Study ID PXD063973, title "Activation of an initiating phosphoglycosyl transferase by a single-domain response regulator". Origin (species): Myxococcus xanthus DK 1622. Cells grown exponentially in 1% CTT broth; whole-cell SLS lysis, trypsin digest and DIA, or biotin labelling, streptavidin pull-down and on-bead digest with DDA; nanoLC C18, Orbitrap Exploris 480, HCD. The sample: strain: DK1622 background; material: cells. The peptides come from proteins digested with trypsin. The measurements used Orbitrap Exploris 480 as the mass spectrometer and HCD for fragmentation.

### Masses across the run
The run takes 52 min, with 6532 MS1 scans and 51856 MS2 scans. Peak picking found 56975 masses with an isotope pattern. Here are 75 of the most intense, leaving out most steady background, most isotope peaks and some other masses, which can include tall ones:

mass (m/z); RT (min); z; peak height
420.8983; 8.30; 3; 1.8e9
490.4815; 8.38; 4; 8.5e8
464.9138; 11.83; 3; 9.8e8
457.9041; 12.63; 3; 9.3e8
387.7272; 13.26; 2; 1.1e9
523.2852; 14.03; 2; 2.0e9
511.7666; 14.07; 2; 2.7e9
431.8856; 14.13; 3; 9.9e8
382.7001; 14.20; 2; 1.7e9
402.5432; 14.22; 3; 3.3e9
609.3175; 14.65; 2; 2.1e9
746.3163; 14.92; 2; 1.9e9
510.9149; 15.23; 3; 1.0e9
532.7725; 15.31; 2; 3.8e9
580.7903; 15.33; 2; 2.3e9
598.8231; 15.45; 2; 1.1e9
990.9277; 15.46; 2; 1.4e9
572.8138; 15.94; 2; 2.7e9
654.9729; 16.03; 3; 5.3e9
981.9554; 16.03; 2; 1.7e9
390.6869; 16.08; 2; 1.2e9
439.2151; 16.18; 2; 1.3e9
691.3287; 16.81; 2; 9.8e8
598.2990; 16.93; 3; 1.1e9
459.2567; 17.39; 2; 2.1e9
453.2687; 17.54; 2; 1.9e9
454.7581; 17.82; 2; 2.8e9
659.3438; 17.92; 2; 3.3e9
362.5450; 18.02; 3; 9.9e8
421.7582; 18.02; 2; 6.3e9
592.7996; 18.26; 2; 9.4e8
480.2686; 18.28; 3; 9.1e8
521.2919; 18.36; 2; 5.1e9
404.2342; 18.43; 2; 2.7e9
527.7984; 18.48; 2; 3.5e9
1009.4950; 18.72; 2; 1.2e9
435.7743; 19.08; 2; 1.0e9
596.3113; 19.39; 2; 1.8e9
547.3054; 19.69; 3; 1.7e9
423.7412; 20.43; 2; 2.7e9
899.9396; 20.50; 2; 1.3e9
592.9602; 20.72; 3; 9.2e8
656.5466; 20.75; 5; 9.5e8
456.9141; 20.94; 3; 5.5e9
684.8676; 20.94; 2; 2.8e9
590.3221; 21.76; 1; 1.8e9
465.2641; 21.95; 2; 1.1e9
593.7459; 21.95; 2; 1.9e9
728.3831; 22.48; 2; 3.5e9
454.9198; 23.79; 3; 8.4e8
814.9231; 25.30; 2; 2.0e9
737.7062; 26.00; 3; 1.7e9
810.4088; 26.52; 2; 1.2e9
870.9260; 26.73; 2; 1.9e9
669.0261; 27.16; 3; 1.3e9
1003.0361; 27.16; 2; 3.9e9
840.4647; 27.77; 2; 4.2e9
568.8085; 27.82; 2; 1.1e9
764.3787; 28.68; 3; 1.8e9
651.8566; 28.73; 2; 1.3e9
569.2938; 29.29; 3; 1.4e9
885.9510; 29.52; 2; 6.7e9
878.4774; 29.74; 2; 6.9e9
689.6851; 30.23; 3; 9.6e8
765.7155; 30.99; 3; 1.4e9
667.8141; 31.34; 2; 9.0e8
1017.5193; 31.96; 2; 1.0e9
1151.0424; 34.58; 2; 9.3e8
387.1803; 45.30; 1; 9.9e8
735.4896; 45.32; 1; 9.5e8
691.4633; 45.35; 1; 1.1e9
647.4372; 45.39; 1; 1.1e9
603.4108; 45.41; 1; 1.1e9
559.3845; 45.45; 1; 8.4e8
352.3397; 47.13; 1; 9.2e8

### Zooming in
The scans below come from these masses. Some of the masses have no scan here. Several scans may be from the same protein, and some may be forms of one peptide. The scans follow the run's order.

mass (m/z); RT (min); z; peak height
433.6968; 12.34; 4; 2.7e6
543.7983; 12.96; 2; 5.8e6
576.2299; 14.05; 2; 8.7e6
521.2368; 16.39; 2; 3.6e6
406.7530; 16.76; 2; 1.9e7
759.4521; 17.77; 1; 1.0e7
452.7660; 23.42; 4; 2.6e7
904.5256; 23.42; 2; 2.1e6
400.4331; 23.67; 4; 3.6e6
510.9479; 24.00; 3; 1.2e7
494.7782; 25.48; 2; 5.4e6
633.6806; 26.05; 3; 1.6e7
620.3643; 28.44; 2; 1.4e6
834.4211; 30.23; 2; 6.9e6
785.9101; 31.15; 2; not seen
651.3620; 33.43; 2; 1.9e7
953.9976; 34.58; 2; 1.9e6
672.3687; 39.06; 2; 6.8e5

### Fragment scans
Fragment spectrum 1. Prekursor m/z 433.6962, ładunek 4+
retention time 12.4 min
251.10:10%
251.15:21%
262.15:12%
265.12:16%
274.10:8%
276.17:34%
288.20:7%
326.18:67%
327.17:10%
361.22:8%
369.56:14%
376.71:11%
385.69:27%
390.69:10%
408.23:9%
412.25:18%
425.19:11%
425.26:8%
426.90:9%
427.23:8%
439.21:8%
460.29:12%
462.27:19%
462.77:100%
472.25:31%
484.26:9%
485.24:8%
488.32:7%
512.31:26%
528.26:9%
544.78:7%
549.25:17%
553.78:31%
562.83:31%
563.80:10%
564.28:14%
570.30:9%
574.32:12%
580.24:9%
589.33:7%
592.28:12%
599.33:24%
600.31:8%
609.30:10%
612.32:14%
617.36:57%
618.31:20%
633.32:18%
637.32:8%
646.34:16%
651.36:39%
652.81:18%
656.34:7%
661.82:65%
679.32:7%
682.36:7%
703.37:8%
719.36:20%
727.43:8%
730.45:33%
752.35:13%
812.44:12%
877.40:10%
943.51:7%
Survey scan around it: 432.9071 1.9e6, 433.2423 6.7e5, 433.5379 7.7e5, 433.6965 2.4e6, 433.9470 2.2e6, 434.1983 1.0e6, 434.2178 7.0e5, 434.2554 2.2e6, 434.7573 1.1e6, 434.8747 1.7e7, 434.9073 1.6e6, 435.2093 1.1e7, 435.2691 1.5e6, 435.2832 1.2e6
Possible sequences:
  YDMSEYSEKHTVSR 99%
From: ATP-dependent Clp protease, ATP-binding subunit ClpA (clpA, Q1CZL2)
Marked peaks:
251.10 a(2)
262.15 y(2)
361.22 y(3)
462.27 y(4)
472.25 y(8)(2+)
544.78 y(9)-H2O(2+)
553.78 y(9)(2+)
599.33 y(5)
609.30 y(10)-H2O(2+)
618.31 y(10)(2+)
652.81 y(11)-H2O(2+)
661.82 y(11)(2+)
727.43 y(6)
943.51 y(8)

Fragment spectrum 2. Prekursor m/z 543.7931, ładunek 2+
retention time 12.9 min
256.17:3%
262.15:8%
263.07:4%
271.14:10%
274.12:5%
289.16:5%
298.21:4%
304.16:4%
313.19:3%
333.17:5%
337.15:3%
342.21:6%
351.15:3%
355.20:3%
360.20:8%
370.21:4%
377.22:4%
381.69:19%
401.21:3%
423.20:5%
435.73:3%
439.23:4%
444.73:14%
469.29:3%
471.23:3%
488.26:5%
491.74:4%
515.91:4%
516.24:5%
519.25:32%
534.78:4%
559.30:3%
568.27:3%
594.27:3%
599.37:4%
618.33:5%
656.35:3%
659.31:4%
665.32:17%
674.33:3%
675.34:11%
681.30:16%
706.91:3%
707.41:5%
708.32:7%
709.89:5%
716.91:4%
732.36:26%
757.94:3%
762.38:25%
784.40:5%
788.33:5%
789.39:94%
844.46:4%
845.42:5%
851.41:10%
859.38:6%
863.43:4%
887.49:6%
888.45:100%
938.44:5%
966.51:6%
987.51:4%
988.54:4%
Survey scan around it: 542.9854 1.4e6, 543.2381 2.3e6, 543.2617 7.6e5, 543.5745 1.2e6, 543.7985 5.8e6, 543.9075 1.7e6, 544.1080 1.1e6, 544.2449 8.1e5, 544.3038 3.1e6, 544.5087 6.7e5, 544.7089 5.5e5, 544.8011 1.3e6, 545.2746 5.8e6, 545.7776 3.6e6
Possible sequences:
  VVVGGGVGAESR 90%
From: Aldehyde dehydrogenase (MXAN_0625, Q1DEN0)
Marked peaks:
256.17 VVG internal
262.15 y(2)
271.14 VGGG internal
298.21 b(3)
313.19 VVGG internal
435.73 y(10)-H2O(2+)
444.73 y(10)(2+)
519.25 y(5)
618.33 y(6)
675.34 y(7)
732.36 y(8)
789.39 y(9)
888.45 y(10)

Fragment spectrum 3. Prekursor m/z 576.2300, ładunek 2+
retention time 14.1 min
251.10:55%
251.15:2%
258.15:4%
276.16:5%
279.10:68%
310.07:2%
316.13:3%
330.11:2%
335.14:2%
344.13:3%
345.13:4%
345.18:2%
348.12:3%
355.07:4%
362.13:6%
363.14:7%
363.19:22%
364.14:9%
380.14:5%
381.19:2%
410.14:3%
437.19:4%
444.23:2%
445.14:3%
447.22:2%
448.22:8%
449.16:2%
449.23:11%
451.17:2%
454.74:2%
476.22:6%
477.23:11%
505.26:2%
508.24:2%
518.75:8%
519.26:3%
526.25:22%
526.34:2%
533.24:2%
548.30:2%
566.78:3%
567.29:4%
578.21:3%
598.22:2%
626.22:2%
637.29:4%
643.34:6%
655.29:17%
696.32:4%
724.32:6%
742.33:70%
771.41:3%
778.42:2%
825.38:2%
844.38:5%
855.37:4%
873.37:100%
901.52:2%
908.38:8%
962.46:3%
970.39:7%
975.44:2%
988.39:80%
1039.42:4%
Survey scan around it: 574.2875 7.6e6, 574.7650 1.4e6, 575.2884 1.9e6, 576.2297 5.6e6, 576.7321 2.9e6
Possible sequences:
  YDMSEYSEK 99%
From: ATP-dependent Clp protease, ATP-binding subunit ClpA (clpA, Q1CZL2)
Marked peaks:
251.10 a(2)
258.15 y(2)-H2O
276.16 y(2)
279.10 b(2)
330.11 MSE-H2O internal
345.18 y(3)-H2O
348.12 MSE internal
362.13 SEY-H2O internal
363.19 y(3)
380.14 SEY internal
410.14 b(3)
437.19 y(7)(2+)
508.24 y(4)-H2O
526.25 y(4)
655.29 y(5)
724.32 y(6)-H2O
742.33 y(6)
873.37 y(7)
970.39 y(8)-H2O
988.39 y(8)

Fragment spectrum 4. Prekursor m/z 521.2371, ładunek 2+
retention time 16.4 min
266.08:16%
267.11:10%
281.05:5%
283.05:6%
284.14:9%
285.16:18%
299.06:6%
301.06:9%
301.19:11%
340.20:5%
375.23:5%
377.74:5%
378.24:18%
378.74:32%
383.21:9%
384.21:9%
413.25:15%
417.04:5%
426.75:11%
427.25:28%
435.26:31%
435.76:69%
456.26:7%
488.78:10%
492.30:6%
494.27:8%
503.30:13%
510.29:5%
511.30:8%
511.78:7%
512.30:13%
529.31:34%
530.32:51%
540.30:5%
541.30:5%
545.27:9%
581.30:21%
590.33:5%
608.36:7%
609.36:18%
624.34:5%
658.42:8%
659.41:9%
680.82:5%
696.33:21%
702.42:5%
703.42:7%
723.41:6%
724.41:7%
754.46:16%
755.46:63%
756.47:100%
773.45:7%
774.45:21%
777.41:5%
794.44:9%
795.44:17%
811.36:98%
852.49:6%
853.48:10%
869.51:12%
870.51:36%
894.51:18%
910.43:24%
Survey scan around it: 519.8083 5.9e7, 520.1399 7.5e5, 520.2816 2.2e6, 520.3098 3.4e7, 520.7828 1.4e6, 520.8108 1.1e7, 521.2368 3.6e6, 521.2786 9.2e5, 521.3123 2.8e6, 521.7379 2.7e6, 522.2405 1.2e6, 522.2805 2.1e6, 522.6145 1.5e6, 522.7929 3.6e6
Possible sequences:
  MVDDSAFTR 99%
From: Aldehyde dehydrogenase (MXAN_0625, Q1DEN0)
Marked peaks:
494.27 y(4)
581.30 y(5)
696.33 y(6)
811.36 y(7)
910.43 y(8)

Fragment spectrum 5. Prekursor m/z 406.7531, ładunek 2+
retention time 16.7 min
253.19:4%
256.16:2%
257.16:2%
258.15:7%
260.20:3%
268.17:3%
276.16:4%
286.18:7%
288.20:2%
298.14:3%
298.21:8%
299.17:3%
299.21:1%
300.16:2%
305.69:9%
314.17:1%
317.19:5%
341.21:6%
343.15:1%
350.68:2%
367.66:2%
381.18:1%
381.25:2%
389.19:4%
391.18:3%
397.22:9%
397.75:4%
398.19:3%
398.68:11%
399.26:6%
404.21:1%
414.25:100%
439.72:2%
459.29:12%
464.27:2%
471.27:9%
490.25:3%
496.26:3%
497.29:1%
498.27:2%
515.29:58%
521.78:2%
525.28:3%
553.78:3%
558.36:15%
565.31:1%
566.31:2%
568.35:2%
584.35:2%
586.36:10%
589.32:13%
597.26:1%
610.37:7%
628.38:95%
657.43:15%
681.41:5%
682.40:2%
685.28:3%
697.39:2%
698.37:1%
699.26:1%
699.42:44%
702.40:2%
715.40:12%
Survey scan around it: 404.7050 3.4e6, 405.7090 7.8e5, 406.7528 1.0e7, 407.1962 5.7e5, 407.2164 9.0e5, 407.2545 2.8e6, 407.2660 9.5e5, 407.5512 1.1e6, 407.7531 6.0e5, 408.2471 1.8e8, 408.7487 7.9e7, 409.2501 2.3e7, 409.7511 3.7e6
Possible sequences:
  LALTPAAR 99%
From: ATP-dependent Clp protease, ATP-binding subunit ClpA (clpA, Q1CZL2)
Marked peaks:
258.15 y(5)(2+)
268.17 ALT-H2O internal
286.18 ALT internal
298.21 b(3)
300.16 y(3)-NH3
305.69 y(6)-H2O(2+)
317.19 y(3)
341.21 y(7)-H2O(2+)
381.25 b(4)-H2O
397.22 y(4)-NH3
397.75 prec-H2O(2+)
399.26 b(4)
414.25 y(4)
497.29 y(5)-H2O
498.27 y(5)-NH3
515.29 y(5)
610.37 y(6)-H2O
628.38 y(6)
681.41 y(7)-H2O
682.40 y(7)-NH3
699.42 y(7)

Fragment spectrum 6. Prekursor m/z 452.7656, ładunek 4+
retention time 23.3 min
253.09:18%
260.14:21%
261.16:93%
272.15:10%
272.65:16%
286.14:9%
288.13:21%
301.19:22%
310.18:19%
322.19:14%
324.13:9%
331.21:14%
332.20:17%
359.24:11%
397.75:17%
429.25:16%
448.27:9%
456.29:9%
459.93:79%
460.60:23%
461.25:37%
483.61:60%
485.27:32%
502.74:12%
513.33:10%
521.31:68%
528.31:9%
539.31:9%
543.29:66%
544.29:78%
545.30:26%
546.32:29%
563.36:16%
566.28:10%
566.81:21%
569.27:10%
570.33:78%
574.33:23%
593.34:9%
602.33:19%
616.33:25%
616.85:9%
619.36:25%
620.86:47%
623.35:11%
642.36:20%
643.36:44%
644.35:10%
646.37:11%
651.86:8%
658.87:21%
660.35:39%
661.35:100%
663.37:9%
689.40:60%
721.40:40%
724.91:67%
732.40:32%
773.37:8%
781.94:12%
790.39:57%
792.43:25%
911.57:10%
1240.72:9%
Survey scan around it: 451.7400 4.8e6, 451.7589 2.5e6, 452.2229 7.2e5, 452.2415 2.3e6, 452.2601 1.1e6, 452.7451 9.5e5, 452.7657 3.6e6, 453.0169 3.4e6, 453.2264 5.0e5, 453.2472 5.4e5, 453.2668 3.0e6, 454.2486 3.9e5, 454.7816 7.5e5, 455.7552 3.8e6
Possible sequences:
  VFLAHDTLLERPVAVK 99%
From: Serine/threonine protein kinase (MXAN_0525, Q1DEX9)
Marked peaks:
322.19 LAH internal
324.13 AHD internal
456.29 y(8)(2+)
459.93 y(12)(3+)
483.61 y(13)(3+)
513.33 y(5)
521.31 y(14)(3+)
563.36 y(10)(2+)
570.33 y(15)(3+)
620.86 y(11)(2+)
689.40 y(12)(2+)
724.91 y(13)(2+)
781.94 b(14)(2+)
911.57 y(8)
1240.72 y(11)

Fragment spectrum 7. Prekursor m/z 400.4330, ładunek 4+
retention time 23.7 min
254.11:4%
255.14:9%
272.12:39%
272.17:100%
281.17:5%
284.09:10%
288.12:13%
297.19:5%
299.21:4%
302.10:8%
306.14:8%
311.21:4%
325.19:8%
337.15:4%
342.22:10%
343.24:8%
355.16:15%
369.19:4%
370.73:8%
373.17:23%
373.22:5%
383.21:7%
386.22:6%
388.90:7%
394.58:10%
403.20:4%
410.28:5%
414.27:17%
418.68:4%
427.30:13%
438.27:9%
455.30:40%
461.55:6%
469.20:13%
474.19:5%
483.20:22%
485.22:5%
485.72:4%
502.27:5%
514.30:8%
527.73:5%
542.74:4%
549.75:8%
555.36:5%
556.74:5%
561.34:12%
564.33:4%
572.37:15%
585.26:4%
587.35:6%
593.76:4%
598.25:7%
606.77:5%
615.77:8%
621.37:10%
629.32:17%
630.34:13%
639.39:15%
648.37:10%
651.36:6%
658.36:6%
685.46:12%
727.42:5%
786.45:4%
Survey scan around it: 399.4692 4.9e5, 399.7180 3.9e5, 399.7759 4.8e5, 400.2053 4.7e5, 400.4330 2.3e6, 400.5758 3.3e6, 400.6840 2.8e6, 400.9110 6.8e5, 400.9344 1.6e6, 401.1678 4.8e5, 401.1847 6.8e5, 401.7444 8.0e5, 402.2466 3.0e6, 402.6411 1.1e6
Possible sequences: unidentified

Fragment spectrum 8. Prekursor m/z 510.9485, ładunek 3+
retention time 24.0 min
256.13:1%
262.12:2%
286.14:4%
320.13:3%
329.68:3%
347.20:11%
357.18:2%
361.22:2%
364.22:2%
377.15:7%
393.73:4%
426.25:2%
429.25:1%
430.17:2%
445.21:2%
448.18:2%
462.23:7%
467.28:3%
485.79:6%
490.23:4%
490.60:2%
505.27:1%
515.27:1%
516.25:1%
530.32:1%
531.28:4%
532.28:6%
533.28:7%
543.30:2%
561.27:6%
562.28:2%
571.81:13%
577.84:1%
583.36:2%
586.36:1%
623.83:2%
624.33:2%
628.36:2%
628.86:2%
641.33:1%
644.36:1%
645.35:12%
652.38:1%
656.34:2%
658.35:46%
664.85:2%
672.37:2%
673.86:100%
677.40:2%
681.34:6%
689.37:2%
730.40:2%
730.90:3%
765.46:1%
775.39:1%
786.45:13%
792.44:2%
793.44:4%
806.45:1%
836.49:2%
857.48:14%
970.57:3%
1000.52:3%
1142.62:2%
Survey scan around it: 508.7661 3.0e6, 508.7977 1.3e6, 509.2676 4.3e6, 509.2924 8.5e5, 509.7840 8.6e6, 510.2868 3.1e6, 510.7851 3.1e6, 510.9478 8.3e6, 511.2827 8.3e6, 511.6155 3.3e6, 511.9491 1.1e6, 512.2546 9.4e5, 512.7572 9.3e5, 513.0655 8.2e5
Possible sequences:
  AIGFGDLAKPVDATR 99%
From: ATP-dependent Clp protease, ATP-binding subunit ClpA (clpA, Q1CZL2)
Marked peaks:
262.12 GFG internal
286.14 GDL internal
320.13 FGD internal
329.68 y(6)(2+)
347.20 y(3)
357.18 GDLA internal
377.15 GFGD internal
393.73 y(7)(2+)
429.25 y(8)(2+)
462.23 y(4)
485.79 y(9)(2+)
505.27 prec-NH3(3+)
543.30 y(10)(2+)
561.27 b(6)
571.81 y(11)(2+)
641.33 y(6)-NH3
645.35 y(12)(2+)
656.34 b(7)-H2O
658.35 y(6)
664.85 y(13)-H2O(2+)
673.86 y(13)(2+)
730.40 y(14)(2+)
730.90 y(14)(2+) isotope
786.45 y(7)
857.48 y(8)
970.57 y(9)
1142.62 y(11)

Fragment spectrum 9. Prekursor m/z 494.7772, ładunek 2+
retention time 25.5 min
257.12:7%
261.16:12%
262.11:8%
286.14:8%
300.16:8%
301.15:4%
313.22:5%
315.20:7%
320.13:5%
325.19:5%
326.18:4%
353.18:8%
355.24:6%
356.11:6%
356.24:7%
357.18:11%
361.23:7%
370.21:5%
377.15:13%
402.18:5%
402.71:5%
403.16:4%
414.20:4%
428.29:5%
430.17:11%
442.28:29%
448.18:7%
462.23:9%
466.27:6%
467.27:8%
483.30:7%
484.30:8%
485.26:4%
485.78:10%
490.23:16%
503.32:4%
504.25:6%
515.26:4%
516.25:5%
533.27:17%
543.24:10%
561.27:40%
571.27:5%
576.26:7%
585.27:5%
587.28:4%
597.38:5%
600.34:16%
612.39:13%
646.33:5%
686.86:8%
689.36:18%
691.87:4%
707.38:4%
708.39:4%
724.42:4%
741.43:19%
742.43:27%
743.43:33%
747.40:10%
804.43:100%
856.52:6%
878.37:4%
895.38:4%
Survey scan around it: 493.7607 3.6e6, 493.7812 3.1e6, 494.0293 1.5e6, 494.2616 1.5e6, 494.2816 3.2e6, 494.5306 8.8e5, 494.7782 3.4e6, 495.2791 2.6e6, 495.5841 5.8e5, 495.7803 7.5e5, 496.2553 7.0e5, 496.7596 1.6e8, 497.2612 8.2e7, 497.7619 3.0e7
Possible sequences:
  AIGFGDLAKP 50%
  AIGFGDIAKP 50%
The sequence fits with Ile and with Leu.
From: ATP-dependent Clp protease, ATP-binding subunit ClpA (clpA, Q1CZL2)
Marked peaks for the leading candidate:
286.14 GDL internal
300.16 DLA internal
313.22 LAK internal
315.20 y(3)
320.13 FGD internal
357.18 GDLA internal
377.15 GFGD internal
402.71 y(8)(2+)
428.29 y(4)
533.27 a(6)
561.27 b(6)
600.34 y(6)
747.40 y(7)
804.43 y(8)

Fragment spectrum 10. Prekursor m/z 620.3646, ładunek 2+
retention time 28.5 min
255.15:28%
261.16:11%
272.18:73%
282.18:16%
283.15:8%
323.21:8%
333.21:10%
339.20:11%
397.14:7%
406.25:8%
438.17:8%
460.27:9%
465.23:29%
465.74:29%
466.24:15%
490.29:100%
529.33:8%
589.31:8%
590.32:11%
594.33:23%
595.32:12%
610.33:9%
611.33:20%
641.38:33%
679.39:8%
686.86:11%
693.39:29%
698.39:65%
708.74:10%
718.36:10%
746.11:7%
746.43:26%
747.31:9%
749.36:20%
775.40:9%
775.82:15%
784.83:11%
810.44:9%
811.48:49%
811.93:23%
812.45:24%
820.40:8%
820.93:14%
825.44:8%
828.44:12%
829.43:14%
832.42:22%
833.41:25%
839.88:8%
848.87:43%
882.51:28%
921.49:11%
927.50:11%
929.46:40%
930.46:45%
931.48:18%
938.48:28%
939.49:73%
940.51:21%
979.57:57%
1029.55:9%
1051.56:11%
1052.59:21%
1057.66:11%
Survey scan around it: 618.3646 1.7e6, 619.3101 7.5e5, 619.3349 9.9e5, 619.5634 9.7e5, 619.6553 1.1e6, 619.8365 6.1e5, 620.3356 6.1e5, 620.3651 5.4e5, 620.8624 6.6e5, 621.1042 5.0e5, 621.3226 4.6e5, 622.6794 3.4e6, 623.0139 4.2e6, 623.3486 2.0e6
Possible sequences:
  FIPALGPNALAR 99%
From: Serine/threonine protein kinase (MXAN_0525, Q1DEX9)
Marked peaks:
261.16 b(2)
282.18 IPA internal
339.20 PALG internal
406.25 y(8)(2+)
490.29 y(10)(2+)
641.38 y(6)
698.39 y(7)
811.48 y(8)
882.51 y(9)
979.57 y(10)
Probably mixed in: AYPPKGDVVPGWEWVR (3+), giving y(3) 460.27, y(4) 589.31, b(9) 927.50, y(7) 929.46

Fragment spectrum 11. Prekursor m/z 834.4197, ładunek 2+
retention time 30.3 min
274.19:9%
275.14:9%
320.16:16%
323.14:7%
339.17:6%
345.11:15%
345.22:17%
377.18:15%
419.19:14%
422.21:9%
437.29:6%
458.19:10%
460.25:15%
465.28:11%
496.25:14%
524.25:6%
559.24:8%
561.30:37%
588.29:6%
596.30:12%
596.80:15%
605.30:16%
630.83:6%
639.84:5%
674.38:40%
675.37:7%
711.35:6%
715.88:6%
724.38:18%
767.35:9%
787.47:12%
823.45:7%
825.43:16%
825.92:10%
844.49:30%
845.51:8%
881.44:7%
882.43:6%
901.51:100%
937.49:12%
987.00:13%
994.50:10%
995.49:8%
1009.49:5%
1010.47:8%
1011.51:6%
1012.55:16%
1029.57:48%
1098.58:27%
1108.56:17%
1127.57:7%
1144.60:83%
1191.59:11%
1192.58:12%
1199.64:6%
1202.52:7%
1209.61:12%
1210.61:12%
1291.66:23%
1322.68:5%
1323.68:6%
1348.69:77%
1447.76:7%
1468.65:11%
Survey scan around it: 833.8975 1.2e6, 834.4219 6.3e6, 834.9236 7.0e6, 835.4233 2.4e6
Possible sequences:
  GYVGFDQGGLLTDAVR 99%
From: ATP-dependent Clp protease, ATP-binding subunit ClpA (clpA, Q1CZL2)
Marked peaks:
274.19 y(2)
320.16 b(3)
345.22 y(3)
377.18 b(4)
419.19 VGFD internal
460.25 y(4)
496.25 a(5)
524.25 b(5)
561.30 y(5)
674.38 y(6)
724.38 y(14)(2+)
787.47 y(7)
825.92 prec-NH3(2+)
844.49 y(8)
901.51 y(9)
1012.55 y(10)-NH3
1029.57 y(10)
1127.57 y(11)-NH3
1144.60 y(11)
1291.66 y(12)
1348.69 y(13)
1447.76 y(14)

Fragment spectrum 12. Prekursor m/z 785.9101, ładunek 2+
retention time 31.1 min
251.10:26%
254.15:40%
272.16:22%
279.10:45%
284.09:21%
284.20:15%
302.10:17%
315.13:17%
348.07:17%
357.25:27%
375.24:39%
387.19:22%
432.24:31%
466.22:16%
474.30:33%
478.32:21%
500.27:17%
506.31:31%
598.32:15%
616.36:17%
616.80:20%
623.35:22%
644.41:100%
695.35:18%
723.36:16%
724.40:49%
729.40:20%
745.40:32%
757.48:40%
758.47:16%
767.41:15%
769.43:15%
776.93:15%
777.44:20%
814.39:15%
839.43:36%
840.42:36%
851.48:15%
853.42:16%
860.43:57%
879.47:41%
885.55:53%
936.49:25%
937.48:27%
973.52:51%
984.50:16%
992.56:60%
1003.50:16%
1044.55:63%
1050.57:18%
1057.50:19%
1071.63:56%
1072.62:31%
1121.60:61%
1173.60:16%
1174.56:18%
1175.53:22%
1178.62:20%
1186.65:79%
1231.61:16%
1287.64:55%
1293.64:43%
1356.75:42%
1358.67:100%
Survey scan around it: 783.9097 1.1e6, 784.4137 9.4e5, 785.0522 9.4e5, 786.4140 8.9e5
Possible sequences:
  VLAGGEALDEALWAR 90%
From: Non-ribosomal peptide synthetase (MXAN_3618, Q1D6B8)
Marked peaks:
284.20 b(3)
315.13 AGGE internal
432.24 y(3)
598.32 b(7)
616.36 y(5)
745.40 y(6)
860.43 y(7)
973.52 y(8)
1044.55 y(9)
1121.60 b(12)-H2O
1173.60 y(10)
1287.64 y(12)
1358.67 y(13)

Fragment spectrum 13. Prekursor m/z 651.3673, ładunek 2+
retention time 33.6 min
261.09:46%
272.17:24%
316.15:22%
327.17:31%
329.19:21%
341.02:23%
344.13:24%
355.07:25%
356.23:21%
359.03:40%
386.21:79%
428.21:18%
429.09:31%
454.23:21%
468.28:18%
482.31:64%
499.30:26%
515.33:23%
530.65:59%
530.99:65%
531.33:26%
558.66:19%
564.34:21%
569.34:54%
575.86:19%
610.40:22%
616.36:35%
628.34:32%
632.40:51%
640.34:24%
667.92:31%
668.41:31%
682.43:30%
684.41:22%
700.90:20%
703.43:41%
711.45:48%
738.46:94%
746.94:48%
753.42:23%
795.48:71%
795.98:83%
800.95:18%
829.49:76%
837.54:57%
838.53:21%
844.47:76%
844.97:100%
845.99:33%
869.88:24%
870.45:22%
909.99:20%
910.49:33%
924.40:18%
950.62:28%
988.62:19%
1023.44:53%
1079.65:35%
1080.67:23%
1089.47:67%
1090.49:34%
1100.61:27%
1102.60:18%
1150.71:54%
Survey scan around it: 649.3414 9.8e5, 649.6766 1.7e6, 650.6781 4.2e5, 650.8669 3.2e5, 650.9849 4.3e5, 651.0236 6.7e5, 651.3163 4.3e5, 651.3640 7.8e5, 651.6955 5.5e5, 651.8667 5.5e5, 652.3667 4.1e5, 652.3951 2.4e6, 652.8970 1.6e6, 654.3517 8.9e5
Possible sequences:
  SLDGVFLPSLPR isolated at M+1 90%
From: Serine/threonine protein kinase (MXAN_0525, Q1DEX9)
Marked peaks:
272.17 y(2)
316.15 b(3)
454.23 b(5)-H2O
569.34 y(5)
682.43 y(6)
829.49 y(7)
1100.61 y(10)

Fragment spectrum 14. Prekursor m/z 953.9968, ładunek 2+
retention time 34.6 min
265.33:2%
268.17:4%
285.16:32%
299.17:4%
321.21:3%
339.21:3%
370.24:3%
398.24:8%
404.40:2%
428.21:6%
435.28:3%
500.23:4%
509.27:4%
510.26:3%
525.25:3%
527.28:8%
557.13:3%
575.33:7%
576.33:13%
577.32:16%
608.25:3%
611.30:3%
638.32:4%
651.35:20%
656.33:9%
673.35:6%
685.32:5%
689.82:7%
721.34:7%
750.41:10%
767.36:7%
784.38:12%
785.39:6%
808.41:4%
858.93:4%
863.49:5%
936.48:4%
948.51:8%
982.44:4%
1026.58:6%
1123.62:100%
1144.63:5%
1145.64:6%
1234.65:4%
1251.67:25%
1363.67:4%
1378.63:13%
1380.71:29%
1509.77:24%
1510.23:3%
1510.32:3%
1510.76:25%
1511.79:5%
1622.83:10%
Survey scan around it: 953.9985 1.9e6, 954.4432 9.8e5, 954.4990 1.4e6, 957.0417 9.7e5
Possible sequences:
  VGQLEEQPYLVSEFIR 99%
From: Serine/threonine protein kinase (MXAN_0525, Q1DEX9)
Marked peaks:
285.16 b(3)
299.17 GQL internal
370.24 a(4)
398.24 b(4)
428.21 GQLE internal
435.28 y(3)
500.23 QLEE internal
509.27 b(5)-H2O
510.26 b(5)-NH3
527.28 b(5)
638.32 b(6)-H2O
651.35 y(5)
656.33 b(6)
750.41 y(6)
767.36 b(7)-NH3
784.38 b(7)
863.49 y(7)
1026.58 y(8)
1123.62 y(9)
1234.65 y(10)-NH3
1251.67 y(10)
1363.67 y(11)-NH3
1380.71 y(11)
1509.77 y(12)
1622.83 y(13)

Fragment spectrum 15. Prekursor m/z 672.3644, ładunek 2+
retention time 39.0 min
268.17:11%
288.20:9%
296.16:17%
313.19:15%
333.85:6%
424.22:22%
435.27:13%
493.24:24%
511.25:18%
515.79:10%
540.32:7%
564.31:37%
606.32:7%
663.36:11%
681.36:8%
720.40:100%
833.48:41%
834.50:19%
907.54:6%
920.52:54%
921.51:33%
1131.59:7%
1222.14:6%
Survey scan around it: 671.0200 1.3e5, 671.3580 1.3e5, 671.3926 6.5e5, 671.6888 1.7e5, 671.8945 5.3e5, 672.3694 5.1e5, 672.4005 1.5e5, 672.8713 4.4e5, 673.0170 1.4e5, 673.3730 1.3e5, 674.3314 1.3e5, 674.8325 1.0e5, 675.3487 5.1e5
Possible sequences:
  (pyro)-QLAQSLGVEFLR 90%
From: ATP-dependent Clp protease, ATP-binding subunit ClpA (clpA, Q1CZL2)
Marked peaks:
268.17 a(3)
288.20 y(2)
296.16 b(3)
313.19 LAQ internal
424.22 b(4)
435.27 y(3)
493.24 b(5)-H2O
511.25 b(5)
515.79 y(9)-H2O(2+)
564.31 y(4)
606.32 b(6)-H2O
663.36 prec-H2O(2+)
681.36 b(7)
720.40 y(6)
833.48 y(7)
920.52 y(8)

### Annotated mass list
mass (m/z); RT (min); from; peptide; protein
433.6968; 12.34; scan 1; YDMSEYSEKHTVSR; clpA
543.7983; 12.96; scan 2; VVVGGGVGAESR; Aldehyde dehydrogenase (Q1DEN0)
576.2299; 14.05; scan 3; YDMSEYSEK; clpA
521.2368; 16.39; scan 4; MVDDSAFTR; Aldehyde dehydrogenase (Q1DEN0)
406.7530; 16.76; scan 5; LALTPAAR; clpA
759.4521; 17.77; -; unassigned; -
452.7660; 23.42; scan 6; VFLAHDTLLERPVAVK; Serine/threonine protein kinase (Q1DEX9)
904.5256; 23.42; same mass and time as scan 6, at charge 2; VFLAHDTLLERPVAVK; Serine/threonine protein kinase (Q1DEX9)
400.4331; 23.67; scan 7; unassigned; -
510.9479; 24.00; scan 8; AIGFGDLAKPVDATR; clpA
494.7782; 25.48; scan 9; AIGFGDLAKP (I or L uncertain); clpA
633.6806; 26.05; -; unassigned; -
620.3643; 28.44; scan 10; FIPALGPNALAR; Serine/threonine protein kinase (Q1DEX9)
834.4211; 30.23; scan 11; GYVGFDQGGLLTDAVR; clpA
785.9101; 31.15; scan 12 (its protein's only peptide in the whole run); VLAGGEALDEALWAR; Non-ribosomal peptide synthetase (Q1D6B8) (rests on one peptide)
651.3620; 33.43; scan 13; SLDGVFLPSLPR isolated at M+1; Serine/threonine protein kinase (Q1DEX9)
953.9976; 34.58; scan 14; VGQLEEQPYLVSEFIR; Serine/threonine protein kinase (Q1DEX9)
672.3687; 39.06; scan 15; (pyro)-QLAQSLGVEFLR; clpA

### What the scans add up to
- Scans 1, 3, 5, 8, 9, 11 and 15: 7 peptides of ATP-dependent Clp protease, ATP-binding subunit ClpA (clpA, Q1CZL2). These scans cover residues 517-542, 549-564, 626-640 and 693-700 of its 765 residues.
- Scans 2 and 4: 2 peptides of Aldehyde dehydrogenase (MXAN_0625, Q1DEN0). These scans cover residues 299-307 and 322-333 of its 479 residues.
- Scans 6, 10, 13 and 14: 4 peptides of Serine/threonine protein kinase (MXAN_0525, Q1DEX9). These scans cover residues 36-63, 85-100 and 201-212 of its 1274 residues.